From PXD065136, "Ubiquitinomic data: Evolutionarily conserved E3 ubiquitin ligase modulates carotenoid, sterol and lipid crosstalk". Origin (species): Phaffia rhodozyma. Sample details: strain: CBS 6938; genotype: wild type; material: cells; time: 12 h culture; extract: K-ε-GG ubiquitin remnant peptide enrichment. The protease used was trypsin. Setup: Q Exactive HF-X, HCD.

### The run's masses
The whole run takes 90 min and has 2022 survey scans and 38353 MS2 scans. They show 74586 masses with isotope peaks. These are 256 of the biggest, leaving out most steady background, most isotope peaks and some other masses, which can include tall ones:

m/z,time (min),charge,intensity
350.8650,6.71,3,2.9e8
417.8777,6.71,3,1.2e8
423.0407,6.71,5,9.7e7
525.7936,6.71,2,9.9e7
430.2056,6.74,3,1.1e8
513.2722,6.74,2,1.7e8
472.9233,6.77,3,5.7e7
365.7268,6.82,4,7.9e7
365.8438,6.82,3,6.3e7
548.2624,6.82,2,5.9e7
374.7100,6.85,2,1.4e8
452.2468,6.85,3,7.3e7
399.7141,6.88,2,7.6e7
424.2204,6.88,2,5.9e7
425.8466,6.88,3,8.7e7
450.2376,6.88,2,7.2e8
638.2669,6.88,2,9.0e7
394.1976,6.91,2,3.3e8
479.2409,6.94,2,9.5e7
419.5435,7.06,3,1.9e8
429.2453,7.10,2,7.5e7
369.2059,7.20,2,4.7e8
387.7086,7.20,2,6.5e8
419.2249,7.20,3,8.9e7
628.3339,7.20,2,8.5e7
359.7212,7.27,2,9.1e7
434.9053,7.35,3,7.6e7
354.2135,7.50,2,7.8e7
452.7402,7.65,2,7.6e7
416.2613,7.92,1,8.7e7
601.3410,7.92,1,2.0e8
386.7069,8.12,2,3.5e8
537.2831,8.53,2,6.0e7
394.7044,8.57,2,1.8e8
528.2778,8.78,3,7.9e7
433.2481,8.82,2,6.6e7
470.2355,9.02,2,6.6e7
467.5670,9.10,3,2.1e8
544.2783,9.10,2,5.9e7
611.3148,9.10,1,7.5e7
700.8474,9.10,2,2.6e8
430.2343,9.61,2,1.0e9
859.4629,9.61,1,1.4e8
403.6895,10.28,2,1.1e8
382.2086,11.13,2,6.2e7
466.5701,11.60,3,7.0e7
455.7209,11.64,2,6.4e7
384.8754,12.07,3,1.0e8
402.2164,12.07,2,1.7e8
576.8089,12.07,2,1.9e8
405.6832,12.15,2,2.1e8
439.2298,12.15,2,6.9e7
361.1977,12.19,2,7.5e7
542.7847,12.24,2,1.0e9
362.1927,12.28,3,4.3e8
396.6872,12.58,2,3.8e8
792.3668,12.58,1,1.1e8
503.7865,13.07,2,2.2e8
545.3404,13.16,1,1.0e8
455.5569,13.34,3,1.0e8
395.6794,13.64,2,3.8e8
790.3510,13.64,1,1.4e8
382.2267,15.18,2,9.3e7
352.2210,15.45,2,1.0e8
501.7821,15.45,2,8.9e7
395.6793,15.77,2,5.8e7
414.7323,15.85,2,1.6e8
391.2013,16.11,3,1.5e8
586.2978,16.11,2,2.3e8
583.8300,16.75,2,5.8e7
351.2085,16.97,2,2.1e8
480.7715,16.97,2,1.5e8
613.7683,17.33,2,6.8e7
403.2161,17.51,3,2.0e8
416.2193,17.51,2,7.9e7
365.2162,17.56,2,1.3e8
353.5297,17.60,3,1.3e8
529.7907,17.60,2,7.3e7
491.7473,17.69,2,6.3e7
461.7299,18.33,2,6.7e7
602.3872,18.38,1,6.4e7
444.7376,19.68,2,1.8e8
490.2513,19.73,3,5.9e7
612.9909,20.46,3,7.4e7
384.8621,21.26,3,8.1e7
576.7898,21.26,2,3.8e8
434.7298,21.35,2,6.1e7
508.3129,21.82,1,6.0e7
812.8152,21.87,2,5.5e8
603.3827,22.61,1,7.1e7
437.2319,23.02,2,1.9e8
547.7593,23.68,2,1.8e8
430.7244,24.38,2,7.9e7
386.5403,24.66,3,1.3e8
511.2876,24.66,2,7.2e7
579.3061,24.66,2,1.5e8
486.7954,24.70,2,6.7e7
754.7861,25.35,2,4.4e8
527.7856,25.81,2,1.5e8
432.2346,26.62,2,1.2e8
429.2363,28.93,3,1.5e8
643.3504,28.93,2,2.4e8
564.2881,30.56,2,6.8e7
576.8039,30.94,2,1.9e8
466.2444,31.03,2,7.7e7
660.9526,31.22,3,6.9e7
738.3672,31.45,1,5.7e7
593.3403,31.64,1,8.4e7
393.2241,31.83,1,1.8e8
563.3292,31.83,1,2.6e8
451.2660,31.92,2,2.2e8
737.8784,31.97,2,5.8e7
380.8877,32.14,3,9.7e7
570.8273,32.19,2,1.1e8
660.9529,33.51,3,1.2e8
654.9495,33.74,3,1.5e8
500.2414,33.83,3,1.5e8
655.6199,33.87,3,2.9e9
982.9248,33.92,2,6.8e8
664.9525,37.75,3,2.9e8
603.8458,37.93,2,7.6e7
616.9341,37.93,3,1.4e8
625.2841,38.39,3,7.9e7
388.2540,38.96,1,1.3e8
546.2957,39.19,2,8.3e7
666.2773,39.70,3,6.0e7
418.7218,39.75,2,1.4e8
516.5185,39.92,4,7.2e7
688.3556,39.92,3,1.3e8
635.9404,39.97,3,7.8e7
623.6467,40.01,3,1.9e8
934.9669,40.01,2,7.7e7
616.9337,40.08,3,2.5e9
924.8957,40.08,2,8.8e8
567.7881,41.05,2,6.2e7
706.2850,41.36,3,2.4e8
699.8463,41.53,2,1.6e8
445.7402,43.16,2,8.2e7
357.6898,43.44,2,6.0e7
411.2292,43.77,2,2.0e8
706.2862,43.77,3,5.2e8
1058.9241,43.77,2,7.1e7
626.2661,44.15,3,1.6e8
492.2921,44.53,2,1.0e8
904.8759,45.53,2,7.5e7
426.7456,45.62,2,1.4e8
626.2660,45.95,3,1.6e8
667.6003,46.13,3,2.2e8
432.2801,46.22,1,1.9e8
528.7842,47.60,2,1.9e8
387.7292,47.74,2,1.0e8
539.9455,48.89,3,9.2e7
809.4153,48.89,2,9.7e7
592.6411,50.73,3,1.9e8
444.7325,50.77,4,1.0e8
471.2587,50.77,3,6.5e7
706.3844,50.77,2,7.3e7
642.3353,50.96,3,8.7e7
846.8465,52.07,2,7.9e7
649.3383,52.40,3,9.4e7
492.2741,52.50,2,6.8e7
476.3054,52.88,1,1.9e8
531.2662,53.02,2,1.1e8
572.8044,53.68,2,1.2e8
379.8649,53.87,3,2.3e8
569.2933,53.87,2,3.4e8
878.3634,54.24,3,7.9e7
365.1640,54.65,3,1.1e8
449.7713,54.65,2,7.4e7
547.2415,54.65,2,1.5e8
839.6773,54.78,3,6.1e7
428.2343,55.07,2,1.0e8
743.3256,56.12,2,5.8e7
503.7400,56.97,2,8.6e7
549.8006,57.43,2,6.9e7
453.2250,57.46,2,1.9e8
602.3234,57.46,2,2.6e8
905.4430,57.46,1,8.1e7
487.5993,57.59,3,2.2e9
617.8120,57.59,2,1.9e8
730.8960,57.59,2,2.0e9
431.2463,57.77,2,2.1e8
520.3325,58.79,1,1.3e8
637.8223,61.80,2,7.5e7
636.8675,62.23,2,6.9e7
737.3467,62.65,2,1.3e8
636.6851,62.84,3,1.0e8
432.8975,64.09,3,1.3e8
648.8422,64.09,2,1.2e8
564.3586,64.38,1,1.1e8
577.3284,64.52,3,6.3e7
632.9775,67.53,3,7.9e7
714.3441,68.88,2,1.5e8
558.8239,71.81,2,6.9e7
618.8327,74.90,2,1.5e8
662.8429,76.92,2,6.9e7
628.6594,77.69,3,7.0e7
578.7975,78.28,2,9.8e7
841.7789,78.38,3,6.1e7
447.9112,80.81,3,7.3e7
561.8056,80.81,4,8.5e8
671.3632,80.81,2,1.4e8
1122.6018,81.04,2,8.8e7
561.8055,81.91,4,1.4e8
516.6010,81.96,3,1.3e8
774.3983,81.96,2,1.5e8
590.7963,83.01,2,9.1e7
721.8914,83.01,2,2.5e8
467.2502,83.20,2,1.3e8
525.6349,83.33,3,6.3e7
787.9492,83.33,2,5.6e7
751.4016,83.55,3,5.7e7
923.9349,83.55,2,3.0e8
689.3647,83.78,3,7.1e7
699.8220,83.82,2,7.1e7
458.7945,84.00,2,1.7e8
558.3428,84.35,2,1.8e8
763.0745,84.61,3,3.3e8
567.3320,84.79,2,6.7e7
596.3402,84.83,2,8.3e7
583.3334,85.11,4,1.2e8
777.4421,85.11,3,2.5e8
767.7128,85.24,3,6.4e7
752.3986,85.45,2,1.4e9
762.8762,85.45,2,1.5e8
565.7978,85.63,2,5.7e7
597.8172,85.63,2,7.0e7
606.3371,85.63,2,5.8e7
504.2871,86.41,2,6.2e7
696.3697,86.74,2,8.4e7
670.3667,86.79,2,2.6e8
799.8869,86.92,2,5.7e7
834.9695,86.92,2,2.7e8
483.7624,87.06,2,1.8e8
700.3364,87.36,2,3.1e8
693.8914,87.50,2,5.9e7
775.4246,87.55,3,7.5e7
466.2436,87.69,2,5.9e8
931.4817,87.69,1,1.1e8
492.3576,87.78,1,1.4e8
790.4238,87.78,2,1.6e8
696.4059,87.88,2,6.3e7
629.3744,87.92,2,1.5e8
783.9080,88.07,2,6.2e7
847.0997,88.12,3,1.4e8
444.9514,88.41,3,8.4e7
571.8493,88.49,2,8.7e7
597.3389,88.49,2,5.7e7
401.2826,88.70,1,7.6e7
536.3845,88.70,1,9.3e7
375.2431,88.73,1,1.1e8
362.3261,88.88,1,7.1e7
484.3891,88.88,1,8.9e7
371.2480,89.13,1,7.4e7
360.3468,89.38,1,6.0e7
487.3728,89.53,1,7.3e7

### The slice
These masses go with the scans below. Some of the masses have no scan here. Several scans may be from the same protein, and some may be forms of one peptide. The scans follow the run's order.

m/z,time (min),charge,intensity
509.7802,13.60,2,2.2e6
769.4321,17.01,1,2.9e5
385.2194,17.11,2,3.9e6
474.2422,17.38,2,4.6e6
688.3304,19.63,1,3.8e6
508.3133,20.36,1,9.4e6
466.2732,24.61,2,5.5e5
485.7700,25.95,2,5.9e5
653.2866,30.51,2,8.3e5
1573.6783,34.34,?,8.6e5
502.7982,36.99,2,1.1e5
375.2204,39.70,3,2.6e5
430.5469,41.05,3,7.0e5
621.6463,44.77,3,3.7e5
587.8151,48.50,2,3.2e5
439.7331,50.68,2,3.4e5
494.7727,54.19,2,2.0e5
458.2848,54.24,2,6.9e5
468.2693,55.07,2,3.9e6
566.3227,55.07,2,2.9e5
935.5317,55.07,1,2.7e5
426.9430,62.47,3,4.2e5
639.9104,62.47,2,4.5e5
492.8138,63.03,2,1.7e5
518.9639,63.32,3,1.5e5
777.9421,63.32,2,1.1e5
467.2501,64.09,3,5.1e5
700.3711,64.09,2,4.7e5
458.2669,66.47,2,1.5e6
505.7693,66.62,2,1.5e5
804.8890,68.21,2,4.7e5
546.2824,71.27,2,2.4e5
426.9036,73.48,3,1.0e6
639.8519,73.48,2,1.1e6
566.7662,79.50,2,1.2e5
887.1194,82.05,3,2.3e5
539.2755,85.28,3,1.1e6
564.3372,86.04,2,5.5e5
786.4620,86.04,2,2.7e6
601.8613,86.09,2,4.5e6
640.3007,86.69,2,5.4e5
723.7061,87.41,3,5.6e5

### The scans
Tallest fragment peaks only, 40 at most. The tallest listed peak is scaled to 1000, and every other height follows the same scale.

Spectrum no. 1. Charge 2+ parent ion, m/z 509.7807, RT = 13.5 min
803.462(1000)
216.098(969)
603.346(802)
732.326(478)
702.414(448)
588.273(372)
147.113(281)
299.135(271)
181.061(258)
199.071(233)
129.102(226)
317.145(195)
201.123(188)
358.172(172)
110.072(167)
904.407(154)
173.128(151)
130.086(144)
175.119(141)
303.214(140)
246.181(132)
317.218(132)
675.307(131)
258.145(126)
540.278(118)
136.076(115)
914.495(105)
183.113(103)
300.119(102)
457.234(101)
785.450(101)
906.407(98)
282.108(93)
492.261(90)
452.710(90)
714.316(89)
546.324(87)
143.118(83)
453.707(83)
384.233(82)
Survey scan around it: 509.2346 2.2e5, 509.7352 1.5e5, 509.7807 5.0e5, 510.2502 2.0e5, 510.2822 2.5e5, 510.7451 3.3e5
Interpreted peaks:
147.11	y1 +K
246.18	y2 +V
317.22	y3 +A
546.32	y5 +TQ
603.35	y6 +G
702.41	y7 +V
803.46	y8 +T
216.10	b2 +SQ
317.15	b3 +T
129.10	y1-H2O
130.09	y1-NH3
785.45	y8-H2O
914.50	y9-NH3
199.07	b2-NH3
299.14	b3-H2O
300.12	b3-NH3
173.13	internal TV-CO
183.11	internal TV-H2O
201.12	internal TV
258.15	internal TVG
358.17	internal GTQA
Putative peptide: SQTVGTQAVK 99%

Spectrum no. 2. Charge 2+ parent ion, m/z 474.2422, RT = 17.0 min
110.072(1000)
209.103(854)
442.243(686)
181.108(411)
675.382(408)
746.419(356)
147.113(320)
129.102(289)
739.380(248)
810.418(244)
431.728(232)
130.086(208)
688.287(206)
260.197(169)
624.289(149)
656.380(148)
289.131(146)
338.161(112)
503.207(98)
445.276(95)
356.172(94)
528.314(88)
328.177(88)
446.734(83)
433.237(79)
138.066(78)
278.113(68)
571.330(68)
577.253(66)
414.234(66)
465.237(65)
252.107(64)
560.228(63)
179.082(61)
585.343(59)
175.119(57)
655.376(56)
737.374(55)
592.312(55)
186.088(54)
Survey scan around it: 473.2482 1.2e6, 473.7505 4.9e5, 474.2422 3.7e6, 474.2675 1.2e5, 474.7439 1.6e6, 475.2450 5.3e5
Interpreted peaks:
147.11	y1 +K
260.20	y2 +L
445.28	y4 +GQ
592.31	y5 +M[Oxidation]
739.38	y6 +F
810.42	y7 +A
209.10	b2 +HA
356.17	b3 +F
503.21	b4 +M[Oxidation]
252.11	b4²⁺
560.23	b5 +G
688.29	b6 +Q
129.10	y1-H2O
130.09	y1-NH3
528.31	y5-CH4SO
675.38	y6-CH4SO
746.42	y7-CH4SO
338.16	b3-H2O
624.29	b6-CH4SO
737.37	b7-CH4SO
181.11	a2
328.18	a3
442.24	precursor-CH4SO²⁺
465.24	precursor-H2O²⁺
186.09	internal GQ
110.07	imm(H)
Putative peptide: HAFM[Oxidation]GQLK 99%

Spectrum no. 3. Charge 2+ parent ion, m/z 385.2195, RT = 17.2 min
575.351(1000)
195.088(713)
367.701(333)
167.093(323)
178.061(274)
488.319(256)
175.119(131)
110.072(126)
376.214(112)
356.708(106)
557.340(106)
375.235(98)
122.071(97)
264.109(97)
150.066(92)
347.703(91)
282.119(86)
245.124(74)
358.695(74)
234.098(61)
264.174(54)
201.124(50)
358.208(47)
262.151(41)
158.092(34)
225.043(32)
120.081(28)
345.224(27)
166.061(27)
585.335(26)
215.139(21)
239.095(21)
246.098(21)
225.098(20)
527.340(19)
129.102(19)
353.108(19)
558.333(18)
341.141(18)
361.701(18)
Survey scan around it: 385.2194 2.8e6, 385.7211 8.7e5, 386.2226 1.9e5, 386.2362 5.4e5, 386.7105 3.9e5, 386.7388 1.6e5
Interpreted peaks:
175.12	y1 +R
262.15	y2 +S
375.24	y3 +L
488.32	y4 +L
575.35	y5 +S
356.71	y6²⁺ +H
195.09	b2 +GH
282.12	b3 +S
158.09	y1-NH3
245.12	y2-NH3
358.21	y3-NH3
557.34	y5-H2O
347.70	y6-H2O²⁺
264.11	b3-H2O
167.09	a2
376.21	precursor-H2O²⁺
201.12	internal SL
225.10	internal HS
110.07	imm(H)
Putative peptide: GHSLLSR 99%

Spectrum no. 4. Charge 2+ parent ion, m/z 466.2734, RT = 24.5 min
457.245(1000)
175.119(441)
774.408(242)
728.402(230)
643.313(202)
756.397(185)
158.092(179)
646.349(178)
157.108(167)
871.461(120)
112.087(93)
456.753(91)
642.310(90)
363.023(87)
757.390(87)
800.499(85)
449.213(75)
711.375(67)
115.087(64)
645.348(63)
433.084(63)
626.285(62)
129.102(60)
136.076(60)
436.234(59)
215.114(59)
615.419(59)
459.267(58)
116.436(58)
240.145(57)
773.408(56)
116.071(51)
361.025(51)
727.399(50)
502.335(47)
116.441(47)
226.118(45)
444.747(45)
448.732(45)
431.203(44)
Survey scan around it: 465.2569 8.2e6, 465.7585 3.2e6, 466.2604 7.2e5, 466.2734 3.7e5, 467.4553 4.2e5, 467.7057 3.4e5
Interpreted peaks:
502.34	y3 +K[GG]IK
615.42	y4 +L
800.50	y6 +GQ
129.10	y1-H2O
Putative peptide: MGQLK[GG]IK 65% / MGQLKIK[GG] 10%

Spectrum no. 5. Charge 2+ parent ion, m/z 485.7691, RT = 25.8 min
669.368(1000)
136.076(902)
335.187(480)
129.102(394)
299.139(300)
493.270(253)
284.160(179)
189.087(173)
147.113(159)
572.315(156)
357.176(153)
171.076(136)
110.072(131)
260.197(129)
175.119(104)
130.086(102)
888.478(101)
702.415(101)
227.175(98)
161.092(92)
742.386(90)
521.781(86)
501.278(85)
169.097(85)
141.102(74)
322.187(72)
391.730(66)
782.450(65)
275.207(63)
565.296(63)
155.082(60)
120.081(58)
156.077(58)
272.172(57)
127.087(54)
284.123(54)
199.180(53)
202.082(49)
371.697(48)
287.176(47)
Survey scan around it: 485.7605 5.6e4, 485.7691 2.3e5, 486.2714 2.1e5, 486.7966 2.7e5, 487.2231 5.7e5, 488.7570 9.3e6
Interpreted peaks:
175.12	y1 +R
272.17	y2 +P
501.28	y4 +QT
572.32	y5 +A
669.37	y6 +P
335.19	y6²⁺
782.45	y7 +L
391.73	y7²⁺
189.09	b2 +TS
171.08	b2-H2O
284.16	b3-H2O
161.09	a2
141.10	internal PA-CO
169.10	internal PA
Putative peptide: TSLPAQTPR 99%

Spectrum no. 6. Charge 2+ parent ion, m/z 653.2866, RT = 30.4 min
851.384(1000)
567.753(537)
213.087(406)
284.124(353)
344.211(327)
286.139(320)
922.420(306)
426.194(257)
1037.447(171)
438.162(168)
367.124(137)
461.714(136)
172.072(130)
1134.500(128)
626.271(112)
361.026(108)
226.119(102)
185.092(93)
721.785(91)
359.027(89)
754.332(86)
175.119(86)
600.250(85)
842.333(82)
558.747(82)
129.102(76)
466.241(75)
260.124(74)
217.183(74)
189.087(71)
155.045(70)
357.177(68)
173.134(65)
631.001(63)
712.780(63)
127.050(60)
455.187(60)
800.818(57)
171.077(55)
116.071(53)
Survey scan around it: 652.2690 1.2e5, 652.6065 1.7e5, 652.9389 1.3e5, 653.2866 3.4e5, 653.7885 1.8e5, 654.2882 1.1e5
Interpreted peaks:
175.12	y1 +R
466.24	y4 +GFS
626.27	y5 +C[Carbamidomethyl]
754.33	y6 +Q
851.38	y7 +P
426.19	y7²⁺
922.42	y8 +A
461.71	y8²⁺
1037.45	y9 +D
1134.50	y10 +P
567.75	y10²⁺
172.07	b2 +GN
455.19	b5 +PDA
558.75	y10-H2O²⁺
155.05	b2-NH3
367.12	b4-NH3
438.16	b5-NH3
185.09	internal PD-CO
213.09	internal PD
226.12	internal PQ
284.12	internal PDA
Putative peptide: GNPDAPQC[Carbamidomethyl]GFSR 99%

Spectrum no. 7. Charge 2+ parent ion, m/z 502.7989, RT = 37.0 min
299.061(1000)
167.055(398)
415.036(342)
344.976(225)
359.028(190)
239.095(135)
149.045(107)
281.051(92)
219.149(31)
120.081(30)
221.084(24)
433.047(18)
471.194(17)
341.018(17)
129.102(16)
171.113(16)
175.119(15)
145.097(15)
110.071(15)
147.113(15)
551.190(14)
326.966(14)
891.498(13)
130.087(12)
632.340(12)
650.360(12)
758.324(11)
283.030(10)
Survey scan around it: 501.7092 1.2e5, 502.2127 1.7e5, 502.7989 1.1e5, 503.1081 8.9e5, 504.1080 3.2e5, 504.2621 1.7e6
Interpreted peaks:
147.11	y1 +K
650.36	y4 +NK[GG]F
891.50	y7 +GAL
171.11	b2 +LG
129.10	y1-H2O
130.09	y1-NH3
120.08	imm(F)
Putative peptide: LGALNK[GG]FK 90%

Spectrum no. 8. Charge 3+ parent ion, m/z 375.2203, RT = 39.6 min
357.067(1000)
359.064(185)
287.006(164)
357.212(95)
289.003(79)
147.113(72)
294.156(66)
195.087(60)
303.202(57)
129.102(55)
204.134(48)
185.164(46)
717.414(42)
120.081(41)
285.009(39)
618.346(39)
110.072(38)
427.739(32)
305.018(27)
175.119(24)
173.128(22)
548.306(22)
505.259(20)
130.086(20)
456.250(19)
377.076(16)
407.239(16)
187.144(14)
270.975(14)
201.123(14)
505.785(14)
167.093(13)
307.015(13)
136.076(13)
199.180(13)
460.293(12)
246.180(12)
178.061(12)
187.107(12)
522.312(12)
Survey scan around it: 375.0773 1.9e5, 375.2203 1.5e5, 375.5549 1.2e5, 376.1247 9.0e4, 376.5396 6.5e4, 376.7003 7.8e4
Interpreted peaks:
147.11	y1 +K
204.13	y2 +G
303.20	y3 +V
505.26	y5 +SD
618.35	y6 +L
717.41	y7 +V
427.74	y8²⁺ +H
456.25	y9²⁺ +G
505.79	y10²⁺ +V
407.24	b4
129.10	y1-H2O
130.09	y1-NH3
187.11	y2-NH3
185.16	a2
110.07	imm(H)
Putative peptide: LVGHVLSDVGK 99%

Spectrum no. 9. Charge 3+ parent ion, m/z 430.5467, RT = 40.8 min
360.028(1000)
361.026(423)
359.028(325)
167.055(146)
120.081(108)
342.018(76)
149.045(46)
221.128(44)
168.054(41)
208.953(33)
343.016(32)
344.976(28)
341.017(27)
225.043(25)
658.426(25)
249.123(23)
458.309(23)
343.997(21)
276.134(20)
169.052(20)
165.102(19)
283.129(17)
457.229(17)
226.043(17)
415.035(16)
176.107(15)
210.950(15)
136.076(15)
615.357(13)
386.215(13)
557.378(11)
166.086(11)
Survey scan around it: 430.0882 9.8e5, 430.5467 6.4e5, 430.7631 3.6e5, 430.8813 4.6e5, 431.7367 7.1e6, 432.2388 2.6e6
Interpreted peaks:
166.09	y1 +F
457.23	y7²⁺
276.13	b2 +FQ
120.08	imm(F)
Putative peptide: FQTPAEK[GG]HAF 30%

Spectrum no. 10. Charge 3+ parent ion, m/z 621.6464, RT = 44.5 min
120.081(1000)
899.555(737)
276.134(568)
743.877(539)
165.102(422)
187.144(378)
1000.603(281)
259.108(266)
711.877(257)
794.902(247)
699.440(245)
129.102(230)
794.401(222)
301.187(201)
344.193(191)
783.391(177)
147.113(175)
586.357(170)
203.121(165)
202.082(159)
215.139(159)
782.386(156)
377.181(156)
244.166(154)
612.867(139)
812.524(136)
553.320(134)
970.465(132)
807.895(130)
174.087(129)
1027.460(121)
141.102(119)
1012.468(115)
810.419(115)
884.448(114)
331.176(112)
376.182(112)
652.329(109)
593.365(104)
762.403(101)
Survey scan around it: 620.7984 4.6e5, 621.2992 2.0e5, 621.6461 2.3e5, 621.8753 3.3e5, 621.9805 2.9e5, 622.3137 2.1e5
Interpreted peaks:
147.11	y1 +K
810.42	y7
743.88	y12²⁺
794.40	y13²⁺ +T
276.13	b2 +FQ
377.18	b3 +T
129.10	y1-H2O
711.88	y12-CH4SO²⁺
762.40	y13-CH4SO²⁺
259.11	b2-NH3
120.08	imm(F)
794.90	y13²⁺ iso1
Putative peptide: FQTPAEK[GG]HAFM[Oxidation]GQLK 90%

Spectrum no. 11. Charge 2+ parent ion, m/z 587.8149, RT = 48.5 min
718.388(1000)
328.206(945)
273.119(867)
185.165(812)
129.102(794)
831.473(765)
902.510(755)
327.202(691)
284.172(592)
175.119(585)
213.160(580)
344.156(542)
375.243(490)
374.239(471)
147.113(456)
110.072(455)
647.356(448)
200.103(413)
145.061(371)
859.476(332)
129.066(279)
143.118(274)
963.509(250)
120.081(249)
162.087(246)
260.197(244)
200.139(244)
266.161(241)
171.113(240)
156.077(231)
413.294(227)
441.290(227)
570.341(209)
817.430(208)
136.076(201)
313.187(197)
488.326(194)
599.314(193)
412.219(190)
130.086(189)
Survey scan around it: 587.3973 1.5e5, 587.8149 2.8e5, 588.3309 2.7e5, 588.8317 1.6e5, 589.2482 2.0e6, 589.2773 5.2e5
Interpreted peaks:
147.11	y1 +K
284.17	y2 +H
647.36	y5 +SYL
718.39	y6 +A
831.47	y7 +L
902.51	y8 +A
145.06	b2 +SG
273.12	b3 +Q
344.16	b4 +A
129.10	y1-H2O
130.09	y1-NH3
266.16	y2-H2O
313.19	internal QAL
110.07	imm(H)
136.08	imm(Y)
Putative peptide: SGQALASYLHK 99%

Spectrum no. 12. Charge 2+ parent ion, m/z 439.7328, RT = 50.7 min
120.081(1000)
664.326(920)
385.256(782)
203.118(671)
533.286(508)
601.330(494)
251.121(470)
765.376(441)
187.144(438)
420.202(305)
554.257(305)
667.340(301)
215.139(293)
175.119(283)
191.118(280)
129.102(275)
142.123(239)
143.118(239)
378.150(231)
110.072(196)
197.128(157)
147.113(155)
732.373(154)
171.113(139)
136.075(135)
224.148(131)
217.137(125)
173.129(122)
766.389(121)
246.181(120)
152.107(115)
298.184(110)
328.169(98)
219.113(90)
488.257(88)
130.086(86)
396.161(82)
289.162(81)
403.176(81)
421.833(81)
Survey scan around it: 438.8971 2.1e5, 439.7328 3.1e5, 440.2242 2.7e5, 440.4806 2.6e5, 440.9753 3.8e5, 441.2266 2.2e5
Interpreted peaks:
175.12	y1 +R
289.16	y2 +N
420.20	y3 +M
533.29	y4 +L
664.33	y5 +M
765.38	y6 +T
215.14	b2 +LT
403.18	y3-NH3
197.13	b2-H2O
328.17	b3-H2O
187.14	a2
Putative peptide: LTMLMNR 99%

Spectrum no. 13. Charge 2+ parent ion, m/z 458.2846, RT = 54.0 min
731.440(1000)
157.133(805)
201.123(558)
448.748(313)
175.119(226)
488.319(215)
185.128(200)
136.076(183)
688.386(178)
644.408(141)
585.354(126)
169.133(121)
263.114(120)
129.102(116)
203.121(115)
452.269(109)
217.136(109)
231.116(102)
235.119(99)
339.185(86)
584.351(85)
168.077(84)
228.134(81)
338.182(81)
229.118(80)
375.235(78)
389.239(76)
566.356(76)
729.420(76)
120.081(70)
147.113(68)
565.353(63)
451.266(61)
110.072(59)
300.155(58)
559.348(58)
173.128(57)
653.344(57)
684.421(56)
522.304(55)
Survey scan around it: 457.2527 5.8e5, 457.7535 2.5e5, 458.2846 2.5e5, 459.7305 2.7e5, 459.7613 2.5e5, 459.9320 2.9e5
Interpreted peaks:
175.12	y1 +R
375.24	y3 +TV
488.32	y4 +L
644.41	y6 +GV
731.44	y7 +S
185.13	b2 +AI
157.13	a2
173.13	internal IS-CO
201.12	internal IS
Putative peptide: AISGVLTVR 98%

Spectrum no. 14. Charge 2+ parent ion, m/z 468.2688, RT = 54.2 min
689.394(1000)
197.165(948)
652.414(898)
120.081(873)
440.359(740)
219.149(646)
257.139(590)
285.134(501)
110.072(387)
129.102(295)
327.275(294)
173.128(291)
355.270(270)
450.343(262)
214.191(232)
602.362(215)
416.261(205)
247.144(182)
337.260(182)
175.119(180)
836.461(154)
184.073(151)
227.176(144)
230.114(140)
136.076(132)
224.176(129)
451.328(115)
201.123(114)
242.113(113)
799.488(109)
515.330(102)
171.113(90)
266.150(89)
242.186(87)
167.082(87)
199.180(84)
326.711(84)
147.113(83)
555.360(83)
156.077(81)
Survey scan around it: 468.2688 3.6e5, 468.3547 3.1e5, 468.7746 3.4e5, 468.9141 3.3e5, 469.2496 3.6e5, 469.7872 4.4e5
Interpreted peaks:
175.12	y1 +R
416.26	y4 +LAG
515.33	y5 +V
602.36	y6 +S
689.39	y7 +S
836.46	y8 +F
247.14	b2 +VF
219.15	a2
120.08	imm(F)
Putative peptide: VFSSVLAGR 99%

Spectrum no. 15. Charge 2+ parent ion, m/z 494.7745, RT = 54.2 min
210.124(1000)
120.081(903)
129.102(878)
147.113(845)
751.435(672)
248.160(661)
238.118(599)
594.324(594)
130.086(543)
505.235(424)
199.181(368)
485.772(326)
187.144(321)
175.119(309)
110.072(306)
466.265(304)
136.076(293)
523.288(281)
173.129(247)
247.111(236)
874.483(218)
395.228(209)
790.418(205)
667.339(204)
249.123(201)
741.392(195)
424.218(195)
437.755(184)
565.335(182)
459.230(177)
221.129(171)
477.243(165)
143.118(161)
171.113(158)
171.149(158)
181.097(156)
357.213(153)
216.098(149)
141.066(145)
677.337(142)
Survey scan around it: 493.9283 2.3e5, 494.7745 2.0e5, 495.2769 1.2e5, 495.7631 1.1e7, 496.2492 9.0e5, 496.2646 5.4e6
Interpreted peaks: -
Putative peptide: no confident match

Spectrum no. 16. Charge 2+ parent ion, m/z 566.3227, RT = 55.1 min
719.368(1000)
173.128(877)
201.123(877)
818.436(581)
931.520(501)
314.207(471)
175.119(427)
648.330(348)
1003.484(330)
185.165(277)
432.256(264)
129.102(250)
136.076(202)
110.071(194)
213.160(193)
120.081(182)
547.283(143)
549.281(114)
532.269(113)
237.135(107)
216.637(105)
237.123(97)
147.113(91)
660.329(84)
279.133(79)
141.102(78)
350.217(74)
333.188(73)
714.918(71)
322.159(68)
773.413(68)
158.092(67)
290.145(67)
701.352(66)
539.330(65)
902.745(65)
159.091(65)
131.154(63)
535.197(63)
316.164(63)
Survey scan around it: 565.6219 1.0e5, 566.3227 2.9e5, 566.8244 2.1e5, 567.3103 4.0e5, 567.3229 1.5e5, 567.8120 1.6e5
Interpreted peaks:
175.12	y1 +R
333.19	y3 +AS
432.26	y4 +V
547.28	y5 +D
648.33	y6 +T
719.37	y7 +A
818.44	y8 +V
931.52	y9 +L
201.12	b2 +SI
314.21	b3 +L
158.09	y1-NH3
316.16	y3-NH3
701.35	y7-H2O
173.13	a2
185.17	internal LV-CO
213.16	internal LV
Putative peptide: SILVATDVASR 99%

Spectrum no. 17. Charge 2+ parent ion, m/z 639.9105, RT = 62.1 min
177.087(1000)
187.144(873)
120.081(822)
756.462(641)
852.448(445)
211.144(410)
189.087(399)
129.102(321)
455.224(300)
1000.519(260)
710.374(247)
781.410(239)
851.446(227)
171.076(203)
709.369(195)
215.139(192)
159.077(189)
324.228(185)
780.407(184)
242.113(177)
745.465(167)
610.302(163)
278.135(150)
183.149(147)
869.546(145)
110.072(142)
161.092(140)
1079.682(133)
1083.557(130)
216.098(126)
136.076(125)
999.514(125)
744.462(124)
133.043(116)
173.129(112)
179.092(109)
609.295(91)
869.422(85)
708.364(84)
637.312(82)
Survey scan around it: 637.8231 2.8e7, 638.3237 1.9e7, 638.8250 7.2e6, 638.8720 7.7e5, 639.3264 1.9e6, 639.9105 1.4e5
Interpreted peaks:
756.46	y7
869.55	y8 +I
1079.68	y10 +PI
129.10	y1-H2O
Putative peptide: KAPIIPISAQLK 90%

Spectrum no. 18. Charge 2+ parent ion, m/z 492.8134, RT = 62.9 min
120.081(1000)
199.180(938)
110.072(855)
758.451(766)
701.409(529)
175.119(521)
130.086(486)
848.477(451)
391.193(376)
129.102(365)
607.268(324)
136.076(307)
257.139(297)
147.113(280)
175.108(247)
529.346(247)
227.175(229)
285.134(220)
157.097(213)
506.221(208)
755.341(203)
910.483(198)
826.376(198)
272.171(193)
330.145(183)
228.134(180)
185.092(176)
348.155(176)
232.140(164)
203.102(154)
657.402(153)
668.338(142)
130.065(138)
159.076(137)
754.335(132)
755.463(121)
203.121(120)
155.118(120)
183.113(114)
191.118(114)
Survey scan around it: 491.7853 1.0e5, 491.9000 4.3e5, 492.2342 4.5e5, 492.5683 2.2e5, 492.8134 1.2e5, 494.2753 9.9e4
Interpreted peaks:
175.12	y1 +R
529.35	y4 +LIQ
657.40	y5 +Q
758.45	y6 +T
227.18	b2 +LI
199.18	a2
Putative peptide: LITQLIQR 98%

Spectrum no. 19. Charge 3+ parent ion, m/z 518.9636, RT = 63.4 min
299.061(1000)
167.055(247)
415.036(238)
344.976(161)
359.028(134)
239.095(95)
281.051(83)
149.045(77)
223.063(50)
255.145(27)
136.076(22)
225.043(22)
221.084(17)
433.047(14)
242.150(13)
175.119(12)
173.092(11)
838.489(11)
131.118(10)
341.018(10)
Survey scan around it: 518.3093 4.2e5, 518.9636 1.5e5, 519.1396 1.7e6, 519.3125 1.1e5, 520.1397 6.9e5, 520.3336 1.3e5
Interpreted peaks:
175.12	y1 +R
838.49	y7
242.15	b2 +IQ
136.08	imm(Y)
Putative peptide: IQAYLQAHTLIQR 90%

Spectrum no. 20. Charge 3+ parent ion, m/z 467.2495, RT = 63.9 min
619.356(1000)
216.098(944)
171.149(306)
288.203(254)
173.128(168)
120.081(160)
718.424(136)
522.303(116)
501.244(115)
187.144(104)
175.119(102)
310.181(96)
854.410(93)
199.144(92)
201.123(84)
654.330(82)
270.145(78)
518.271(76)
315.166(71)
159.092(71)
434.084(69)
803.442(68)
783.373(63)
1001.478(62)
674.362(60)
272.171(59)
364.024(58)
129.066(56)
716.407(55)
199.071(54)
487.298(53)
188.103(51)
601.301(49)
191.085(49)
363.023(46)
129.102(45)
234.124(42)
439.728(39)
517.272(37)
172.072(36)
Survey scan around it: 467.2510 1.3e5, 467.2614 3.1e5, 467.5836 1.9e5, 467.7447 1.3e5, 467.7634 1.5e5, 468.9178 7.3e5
Interpreted peaks:
175.12	y1 +R
288.20	y2 +L
517.27	y4 +ND
654.33	y5 +H
783.37	y6 +E
854.41	y7 +A
1001.48	y8 +F
501.24	y8²⁺
601.30	y10²⁺ +SL
199.14	b2 +VV
171.15	a2
120.08	imm(F)
Putative peptide: VVSLFAEHNDLR 99%

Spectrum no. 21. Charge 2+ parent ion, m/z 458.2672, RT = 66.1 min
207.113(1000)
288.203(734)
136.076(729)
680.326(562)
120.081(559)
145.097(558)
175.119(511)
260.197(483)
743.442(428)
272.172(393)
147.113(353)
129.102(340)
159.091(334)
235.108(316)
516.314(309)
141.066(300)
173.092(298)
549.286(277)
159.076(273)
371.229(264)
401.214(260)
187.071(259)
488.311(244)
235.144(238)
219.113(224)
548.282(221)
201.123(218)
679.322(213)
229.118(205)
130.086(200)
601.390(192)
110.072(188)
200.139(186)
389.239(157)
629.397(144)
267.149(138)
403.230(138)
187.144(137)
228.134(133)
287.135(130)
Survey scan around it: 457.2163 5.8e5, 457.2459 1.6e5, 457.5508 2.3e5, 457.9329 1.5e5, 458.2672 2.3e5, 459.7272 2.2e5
Interpreted peaks:
175.12	y1 +R
288.20	y2 +L
403.23	y3 +D
516.31	y4 +L
629.40	y5 +I
743.44	y6 +N
173.09	b2 +TA
287.14	b3 +N
145.10	a2
Putative peptide: TANILDLR 99%

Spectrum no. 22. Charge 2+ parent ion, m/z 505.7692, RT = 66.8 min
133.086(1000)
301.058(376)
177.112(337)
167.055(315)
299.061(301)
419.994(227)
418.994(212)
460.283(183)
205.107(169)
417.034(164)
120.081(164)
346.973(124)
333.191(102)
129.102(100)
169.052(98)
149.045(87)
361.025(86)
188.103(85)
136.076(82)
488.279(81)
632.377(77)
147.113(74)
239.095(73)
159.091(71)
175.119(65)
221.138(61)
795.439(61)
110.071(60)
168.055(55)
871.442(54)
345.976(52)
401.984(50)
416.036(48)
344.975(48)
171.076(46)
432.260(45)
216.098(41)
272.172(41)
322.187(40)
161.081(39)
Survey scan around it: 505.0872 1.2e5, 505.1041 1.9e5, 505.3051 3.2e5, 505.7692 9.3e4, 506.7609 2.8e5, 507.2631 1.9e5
Interpreted peaks:
147.11	y1 +K
333.19	y2 +W
432.26	y3 +V
632.38	y5 +SI
795.44	y6 +Y
216.10	b2 +NT
129.10	y1-H2O
188.10	a2
136.08	imm(Y)
159.09	imm(W)
Putative peptide: NTYSIVWK 90%

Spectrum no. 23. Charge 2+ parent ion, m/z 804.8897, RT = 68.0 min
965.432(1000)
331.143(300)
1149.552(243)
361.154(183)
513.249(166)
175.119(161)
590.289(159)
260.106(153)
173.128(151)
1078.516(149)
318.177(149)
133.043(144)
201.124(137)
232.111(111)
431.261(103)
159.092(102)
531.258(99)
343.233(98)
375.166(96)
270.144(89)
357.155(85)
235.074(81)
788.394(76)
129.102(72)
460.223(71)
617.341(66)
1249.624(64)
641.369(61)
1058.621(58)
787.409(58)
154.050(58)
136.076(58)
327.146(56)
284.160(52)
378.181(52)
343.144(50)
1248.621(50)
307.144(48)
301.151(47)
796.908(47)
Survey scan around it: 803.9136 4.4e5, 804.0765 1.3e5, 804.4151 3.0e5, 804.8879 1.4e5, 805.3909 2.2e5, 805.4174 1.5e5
Interpreted peaks:
175.12	y1 +R
590.29	y5
965.43	y8 +PYD
1078.52	y9 +I
1149.55	y10 +A
1248.62	y11 +V
201.12	b2 +TV
361.15	b3 +C[Carbamidomethyl]
460.22	b4 +V
531.26	b5 +A
343.14	b3-H2O
513.25	b5-H2O
173.13	a2
232.11	internal VC[Carbamidomethyl]-CO
260.11	internal VC[Carbamidomethyl]
301.15	internal QAT
331.14	internal C[Carbamidomethyl]VA
133.04	imm(C(cam))
136.08	imm(Y)
1249.62	y11 iso1
Putative peptide: TVC[Carbamidomethyl]VAIPYDQATDR 99%

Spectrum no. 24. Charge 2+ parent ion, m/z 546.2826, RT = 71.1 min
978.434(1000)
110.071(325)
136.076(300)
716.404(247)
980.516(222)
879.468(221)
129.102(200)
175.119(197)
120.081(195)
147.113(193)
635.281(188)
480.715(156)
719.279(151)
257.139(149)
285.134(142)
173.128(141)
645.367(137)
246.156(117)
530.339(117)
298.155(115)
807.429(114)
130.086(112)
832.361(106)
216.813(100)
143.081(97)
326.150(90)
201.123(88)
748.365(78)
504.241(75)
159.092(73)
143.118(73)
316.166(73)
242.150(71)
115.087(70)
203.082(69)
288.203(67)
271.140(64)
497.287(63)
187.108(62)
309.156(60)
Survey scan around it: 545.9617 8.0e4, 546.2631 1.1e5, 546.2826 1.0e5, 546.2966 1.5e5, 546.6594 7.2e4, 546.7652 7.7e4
Interpreted peaks:
147.11	y1 +K
807.43	y7
285.13	b2 +HF
719.28	b6
832.36	b7 +I
129.10	y1-H2O
130.09	y1-NH3
257.14	a2
110.07	imm(H)
120.08	imm(F)
Putative peptide: HFSMTDIIK 99%

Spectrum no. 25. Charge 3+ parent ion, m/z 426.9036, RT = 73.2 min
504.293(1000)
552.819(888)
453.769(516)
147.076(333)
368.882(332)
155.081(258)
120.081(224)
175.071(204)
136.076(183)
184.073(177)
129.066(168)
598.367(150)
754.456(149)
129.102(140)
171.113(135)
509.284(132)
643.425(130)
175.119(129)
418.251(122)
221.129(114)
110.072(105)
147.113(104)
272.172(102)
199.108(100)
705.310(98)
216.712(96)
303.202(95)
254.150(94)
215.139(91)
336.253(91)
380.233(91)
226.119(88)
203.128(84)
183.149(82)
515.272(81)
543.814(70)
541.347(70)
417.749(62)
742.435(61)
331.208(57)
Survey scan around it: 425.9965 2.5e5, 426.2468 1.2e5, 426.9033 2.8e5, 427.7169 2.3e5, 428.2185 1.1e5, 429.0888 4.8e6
Interpreted peaks:
175.12	y1 +R
272.17	y2 +P
380.23	y6²⁺
453.77	y7²⁺ +F
504.29	y8²⁺ +T
552.82	y9²⁺ +P
368.88	y9³⁺
175.07	b2 +SS
742.44	y6-NH3
543.81	y9-H2O²⁺
147.08	a2
171.11	internal PT-CO
199.11	internal PT
120.08	imm(F)
Putative peptide: SSPTFAFLRPR 99%

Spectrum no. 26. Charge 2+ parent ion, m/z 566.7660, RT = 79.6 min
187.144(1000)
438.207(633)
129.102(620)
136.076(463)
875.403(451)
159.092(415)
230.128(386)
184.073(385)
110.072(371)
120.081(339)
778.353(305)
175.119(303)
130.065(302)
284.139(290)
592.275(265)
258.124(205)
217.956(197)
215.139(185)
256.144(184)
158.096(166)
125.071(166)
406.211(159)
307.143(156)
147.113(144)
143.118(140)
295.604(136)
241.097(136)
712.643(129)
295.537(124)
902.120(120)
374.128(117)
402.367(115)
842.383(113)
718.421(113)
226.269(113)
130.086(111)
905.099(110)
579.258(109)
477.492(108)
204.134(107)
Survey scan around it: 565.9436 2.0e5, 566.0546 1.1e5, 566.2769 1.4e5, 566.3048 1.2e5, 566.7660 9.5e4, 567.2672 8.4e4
Interpreted peaks:
147.11	y1 +K
307.14	y2 +C[Carbamidomethyl]
406.21	y3 +V
592.28	y5 +AD
778.35	y6 +W
875.40	y7 +P
438.21	y7²⁺
258.12	b2 +WA
129.10	y1-H2O
130.09	y1-NH3
230.13	a2
159.09	imm(W)
Putative peptide: WAPWADVC[Carbamidomethyl]K 99%

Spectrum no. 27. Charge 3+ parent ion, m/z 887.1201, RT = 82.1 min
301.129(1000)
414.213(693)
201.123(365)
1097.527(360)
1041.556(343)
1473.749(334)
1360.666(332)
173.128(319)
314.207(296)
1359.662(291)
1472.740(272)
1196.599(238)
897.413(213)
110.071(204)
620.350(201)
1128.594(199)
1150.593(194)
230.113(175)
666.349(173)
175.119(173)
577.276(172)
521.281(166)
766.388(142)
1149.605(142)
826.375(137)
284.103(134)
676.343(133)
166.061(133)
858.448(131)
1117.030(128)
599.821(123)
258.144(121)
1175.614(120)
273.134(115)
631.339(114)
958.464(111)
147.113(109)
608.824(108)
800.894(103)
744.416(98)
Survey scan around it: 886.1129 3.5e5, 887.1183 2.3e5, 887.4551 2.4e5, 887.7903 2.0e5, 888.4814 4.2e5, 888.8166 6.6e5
Interpreted peaks:
147.11	y1 +K
631.34	y6
744.42	y7 +I
1041.56	y10 +PAE
521.28	y10²⁺
1128.59	y11 +S
1117.03	y20²⁺
201.12	b2 +SI
314.21	b3 +L
608.82	b11²⁺
766.39	b13²⁺ +WE
958.46	b17²⁺
258.14	y2-H2O
599.82	b11-H2O²⁺
800.89	b14-H2O²⁺
173.13	a2
110.07	imm(H)
Putative peptide: SILLTHQQHGTWESPAEIANAVEK 90%

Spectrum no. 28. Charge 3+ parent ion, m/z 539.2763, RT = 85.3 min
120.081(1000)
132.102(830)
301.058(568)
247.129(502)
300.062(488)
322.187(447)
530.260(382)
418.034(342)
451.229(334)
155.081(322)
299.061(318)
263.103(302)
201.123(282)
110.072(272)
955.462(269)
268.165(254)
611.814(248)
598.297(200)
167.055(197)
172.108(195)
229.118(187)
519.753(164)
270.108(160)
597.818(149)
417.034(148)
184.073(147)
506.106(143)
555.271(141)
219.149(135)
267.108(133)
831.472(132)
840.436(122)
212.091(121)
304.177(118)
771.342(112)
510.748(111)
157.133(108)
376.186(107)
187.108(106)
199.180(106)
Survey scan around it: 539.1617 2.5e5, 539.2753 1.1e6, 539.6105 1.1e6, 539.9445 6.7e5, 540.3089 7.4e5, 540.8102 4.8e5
Interpreted peaks:
132.10	y1 +L
247.13	y2 +D
322.19	b3 +ALH
451.23	b4 +E
598.30	b5 +F
840.44	b6 +K[GG]
955.46	b7 +D
555.27	b9²⁺ +PG
611.81	b10²⁺ +L
229.12	y2-H2O
376.19	y3-H2O
304.18	b3-H2O
157.13	a2
155.08	internal PG
263.10	internal FD
267.11	internal HE
268.17	internal PGL
270.11	internal DPG
530.26	internal PGLFD
110.07	imm(H)
120.08	imm(F)
Putative peptide: ALHEFK[GG]DPGLFDL 99%

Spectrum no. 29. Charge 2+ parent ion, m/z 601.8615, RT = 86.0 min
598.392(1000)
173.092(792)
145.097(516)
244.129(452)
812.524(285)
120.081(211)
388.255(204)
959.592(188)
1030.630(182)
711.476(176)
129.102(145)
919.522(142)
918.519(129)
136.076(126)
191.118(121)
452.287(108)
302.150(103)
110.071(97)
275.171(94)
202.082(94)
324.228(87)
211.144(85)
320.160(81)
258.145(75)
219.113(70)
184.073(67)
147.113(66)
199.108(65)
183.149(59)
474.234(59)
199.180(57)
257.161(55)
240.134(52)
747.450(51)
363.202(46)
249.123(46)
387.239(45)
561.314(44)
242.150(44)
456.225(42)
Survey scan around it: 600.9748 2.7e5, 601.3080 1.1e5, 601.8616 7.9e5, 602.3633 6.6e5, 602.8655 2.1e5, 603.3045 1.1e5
Interpreted peaks:
147.11	y1 +K
275.17	y2 +Q
388.26	y3 +L
598.39	y5 +PI
711.48	y6 +I
812.52	y7 +T
959.59	y8 +F
1030.63	y9 +A
173.09	b2 +TA
244.13	b3 +A
129.10	y1-H2O
257.16	y2-H2O
258.15	y2-NH3
474.23	b5-H2O
145.10	a2
183.15	internal IP-CO
191.12	internal AF-CO
211.14	internal IP
219.11	internal AF
242.15	internal LQ
249.12	internal FT
302.15	internal AFT-H2O
320.16	internal AFT
324.23	internal IPI
452.29	internal PILQ
120.08	imm(F)
Putative peptide: TAAFTIPILQK 99%

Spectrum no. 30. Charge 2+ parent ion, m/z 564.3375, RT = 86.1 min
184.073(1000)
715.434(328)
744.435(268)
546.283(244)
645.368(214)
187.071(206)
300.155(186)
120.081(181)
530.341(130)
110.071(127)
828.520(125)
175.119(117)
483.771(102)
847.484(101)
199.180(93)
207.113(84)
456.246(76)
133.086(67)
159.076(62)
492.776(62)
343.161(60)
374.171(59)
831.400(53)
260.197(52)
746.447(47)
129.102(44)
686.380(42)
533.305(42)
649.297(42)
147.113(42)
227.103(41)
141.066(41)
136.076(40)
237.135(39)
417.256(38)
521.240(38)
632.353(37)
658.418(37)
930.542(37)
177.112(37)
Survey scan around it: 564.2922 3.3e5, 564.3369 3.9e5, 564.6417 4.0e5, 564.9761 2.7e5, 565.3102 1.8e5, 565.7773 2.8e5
Interpreted peaks:
147.11	y1 +K
260.20	y2 +L
658.42	y6
715.43	y7 +G
828.52	y8 +I
187.07	b2 +GE
300.16	b3 +L
129.10	y1-H2O
159.08	a2
343.16	internal GGLD
Putative peptide: GELIGGLDILK 99%

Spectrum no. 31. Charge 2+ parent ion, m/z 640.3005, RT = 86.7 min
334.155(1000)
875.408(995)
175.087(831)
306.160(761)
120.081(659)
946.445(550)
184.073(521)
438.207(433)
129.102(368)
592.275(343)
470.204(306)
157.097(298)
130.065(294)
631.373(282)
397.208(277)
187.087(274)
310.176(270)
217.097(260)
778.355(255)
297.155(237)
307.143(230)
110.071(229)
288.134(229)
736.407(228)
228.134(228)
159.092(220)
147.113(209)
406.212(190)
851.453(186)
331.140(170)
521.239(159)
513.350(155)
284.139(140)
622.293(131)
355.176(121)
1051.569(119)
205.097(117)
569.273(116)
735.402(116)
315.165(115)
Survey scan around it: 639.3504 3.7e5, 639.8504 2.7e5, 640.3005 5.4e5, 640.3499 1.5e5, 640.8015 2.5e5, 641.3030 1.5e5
Compared with scan 26, this peptide measures about 147.07 Da heavier. Recurring here: that scan's y1, y2, y3, y5, y6, y7 and y7²⁺.
Interpreted peaks:
147.11	y1 +K
307.14	y2 +C[Carbamidomethyl]
406.21	y3 +V
521.24	y4 +D
592.28	y5 +A
778.36	y6 +W
875.41	y7 +P
438.21	y7²⁺
946.45	y8 +A
334.16	b2 +FW
129.10	y1-H2O
306.16	a2
284.14	internal PW
355.18	internal WAP
470.20	internal PWAD
569.27	internal PWADV
120.08	imm(F)
159.09	imm(W)
Putative peptide: FWAPWADVC[Carbamidomethyl]K 99%

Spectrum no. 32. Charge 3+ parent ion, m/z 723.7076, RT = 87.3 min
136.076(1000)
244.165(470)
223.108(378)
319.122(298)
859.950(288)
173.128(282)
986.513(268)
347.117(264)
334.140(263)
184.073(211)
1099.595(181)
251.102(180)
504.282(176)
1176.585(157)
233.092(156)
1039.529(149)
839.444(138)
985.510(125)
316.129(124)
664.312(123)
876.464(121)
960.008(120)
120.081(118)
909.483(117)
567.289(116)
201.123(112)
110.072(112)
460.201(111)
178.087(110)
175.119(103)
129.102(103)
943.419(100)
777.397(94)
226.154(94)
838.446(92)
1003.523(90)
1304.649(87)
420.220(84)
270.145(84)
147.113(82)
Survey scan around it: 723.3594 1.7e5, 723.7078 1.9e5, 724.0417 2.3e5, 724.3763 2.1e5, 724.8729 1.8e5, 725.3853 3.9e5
Interpreted peaks:
147.11	y1 +K
244.17	y2 +P
504.28	y4 +PY
664.31	y5 +C[Carbamidomethyl]
777.40	y6 +L
876.46	y7 +V
1039.53	y8 +Y
1176.59	y9 +H
1304.65	y10 +Q
859.95	y14²⁺
909.48	y15²⁺ +V
960.01	y16²⁺ +T
1003.52	y17²⁺ +S
251.10	b2 +YS
129.10	y1-H2O
226.15	y2-H2O
233.09	b2-H2O
334.14	b3-H2O
223.11	a2
173.13	internal TV-CO
201.12	internal TV
110.07	imm(H)
136.08	imm(Y)
Putative peptide: YSTVSTLLQHYVLC[Carbamidomethyl]PYPK 99%

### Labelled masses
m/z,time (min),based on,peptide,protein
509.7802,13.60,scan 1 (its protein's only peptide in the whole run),SQTVGTQAVK,Ricin B lectin domain-containing protein (A0A0F7SU53) (rests on one peptide)
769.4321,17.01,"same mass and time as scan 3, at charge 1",GHSLLSR,Glutaredoxin-related protein (A0A0F7SM71)
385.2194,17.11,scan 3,GHSLLSR,Glutaredoxin-related protein (A0A0F7SM71)
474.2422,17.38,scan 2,HAFM[Oxidation]GQLK,60s ribosomal protein l3 (A0A0F7SSD0)
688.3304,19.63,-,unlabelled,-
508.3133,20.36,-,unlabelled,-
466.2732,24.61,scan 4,MGQLK[GG]IK (uncertain),"60s ribosomal protein l3 (A0A0F7SSD0), if the peptide is right"
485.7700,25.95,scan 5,TSLPAQTPR,Oxysterol-binding protein (A0A0F7SVN1)
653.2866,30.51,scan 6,GNPDAPQC[Carbamidomethyl]GFSR,Glutaredoxin-related protein (A0A0F7SM71)
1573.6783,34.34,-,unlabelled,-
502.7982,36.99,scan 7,LGALNK[GG]FK,ATP-dependent rRNA helicase RRP3 (A0A0F7SPR0)
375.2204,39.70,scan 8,LVGHVLSDVGK,Eukaryotic translation initiation factor 2 subunit gamma (A0A0F7SUW6)
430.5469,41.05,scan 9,FQTPAEK[GG]HAF (only a guess),"60s ribosomal protein l3 (A0A0F7SSD0), if the peptide is right"
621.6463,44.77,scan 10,FQTPAEK[GG]HAFM[Oxidation]GQLK,60s ribosomal protein l3 (A0A0F7SSD0)
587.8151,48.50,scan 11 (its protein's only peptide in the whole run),SGQALASYLHK,Polyadenylation factor subunit 2 (A0A0F7SK32) (rests on one peptide)
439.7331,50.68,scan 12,LTMLMNR,Glutaredoxin-related protein (A0A0F7SM71)
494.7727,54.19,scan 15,unlabelled,-
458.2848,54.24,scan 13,AISGVLTVR,Eukaryotic translation initiation factor 2 subunit gamma (A0A0F7SUW6)
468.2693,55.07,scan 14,VFSSVLAGR,Uncharacterized conserved protein (A0A0F7SLR1)
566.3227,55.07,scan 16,SILVATDVASR,ATP-dependent rRNA helicase RRP3 (A0A0F7SPR0)
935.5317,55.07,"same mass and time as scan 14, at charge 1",VFSSVLAGR,Uncharacterized conserved protein (A0A0F7SLR1)
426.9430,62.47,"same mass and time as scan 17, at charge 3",KAPIIPISAQLK,Eukaryotic translation initiation factor 2 subunit gamma (A0A0F7SUW6)
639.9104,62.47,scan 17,KAPIIPISAQLK,Eukaryotic translation initiation factor 2 subunit gamma (A0A0F7SUW6)
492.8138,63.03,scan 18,LITQLIQR,Uncharacterized protein (A0A0F7SK40)
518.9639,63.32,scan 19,IQAYLQAHTLIQR,Uncharacterized protein (A0A0F7SK40)
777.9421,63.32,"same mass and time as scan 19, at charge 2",IQAYLQAHTLIQR,Uncharacterized protein (A0A0F7SK40)
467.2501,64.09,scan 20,VVSLFAEHNDLR,Eukaryotic translation initiation factor 2 subunit gamma (A0A0F7SUW6)
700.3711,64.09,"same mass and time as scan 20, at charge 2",VVSLFAEHNDLR,Eukaryotic translation initiation factor 2 subunit gamma (A0A0F7SUW6)
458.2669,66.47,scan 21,TANILDLR,Uncharacterized conserved protein (A0A0F7SLR1)
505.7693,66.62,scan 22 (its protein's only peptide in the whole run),NTYSIVWK,Dehydrogenases with different specificities (Related to short-chain alcohol dehydrogenases) (A0A0F7SMK1) (rests on one peptide)
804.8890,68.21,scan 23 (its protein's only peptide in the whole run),TVC[Carbamidomethyl]VAIPYDQATDR,Diadenosine and diphosphoinositol polyphosphate phosphohydrolase (A0A0F7SRZ0) (rests on one peptide)
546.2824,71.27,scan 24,HFSMTDIIK,Uncharacterized conserved protein (A0A0F7SLR1)
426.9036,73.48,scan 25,SSPTFAFLRPR,Uncharacterized protein (A0A0F7SK40)
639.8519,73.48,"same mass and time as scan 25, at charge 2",SSPTFAFLRPR,Uncharacterized protein (A0A0F7SK40)
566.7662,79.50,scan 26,WAPWADVC[Carbamidomethyl]K,Glutaredoxin-related protein (A0A0F7SM71)
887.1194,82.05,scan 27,SILLTHQQHGTWESPAEIANAVEK,Uncharacterized protein (A0A0F7SK40)
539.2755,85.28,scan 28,ALHEFK[GG]DPGLFDL,Oxysterol-binding protein (A0A0F7SVN1)
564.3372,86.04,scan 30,GELIGGLDILK,Glutaredoxin-related protein (A0A0F7SM71)
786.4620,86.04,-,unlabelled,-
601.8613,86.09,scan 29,TAAFTIPILQK,ATP-dependent rRNA helicase RRP3 (A0A0F7SPR0)
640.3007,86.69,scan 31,FWAPWADVC[Carbamidomethyl]K,Glutaredoxin-related protein (A0A0F7SM71)
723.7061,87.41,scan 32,YSTVSTLLQHYVLC[Carbamidomethyl]PYPK,ATP-dependent rRNA helicase RRP3 (A0A0F7SPR0)

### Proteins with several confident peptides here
- Scans 2 and 10: 2 peptides of 60s ribosomal protein l3 (A0A0F7SSD0, Phaffia rhodozyma). These scans cover residues 371-385 of its 388 residues. Scans 4 and 9 may belong here too.
- Scans 3, 6, 12, 26, 30 and 31: 6 peptides of Glutaredoxin-related protein (A0A0F7SM71, Phaffia rhodozyma). These scans cover residues 32-41, 87-93, 135-141, 150-161 and 205-215 of its 230 residues.
- Scans 5 and 28: 2 peptides of Oxysterol-binding protein (A0A0F7SVN1, Phaffia rhodozyma). These scans cover residues 484-492 and 843-855 of its 855 residues.
- Scans 7, 16, 29 and 32: 4 peptides of ATP-dependent rRNA helicase RRP3 (A0A0F7SPR0, Phaffia rhodozyma). These scans cover residues 89-99, 253-270, 324-331 and 336-346 of its 490 residues.
- Scans 8, 13, 17 and 20: 4 peptides of Eukaryotic translation initiation factor 2 subunit gamma (A0A0F7SUW6, Phaffia rhodozyma). These scans cover residues 57-65, 215-226, 315-326 and 350-360 of its 467 residues.
- Scans 14, 21 and 24: 3 peptides of Uncharacterized conserved protein (A0A0F7SLR1, Phaffia rhodozyma). These scans cover residues 216-224, 385-392 and 640-648 of its 786 residues.
- Scans 18, 19, 25 and 27: 4 peptides of Uncharacterized protein (A0A0F7SK40, Phaffia rhodozyma). These scans cover residues 249-259, 556-579, 665-672 and 830-842 of its 907 residues.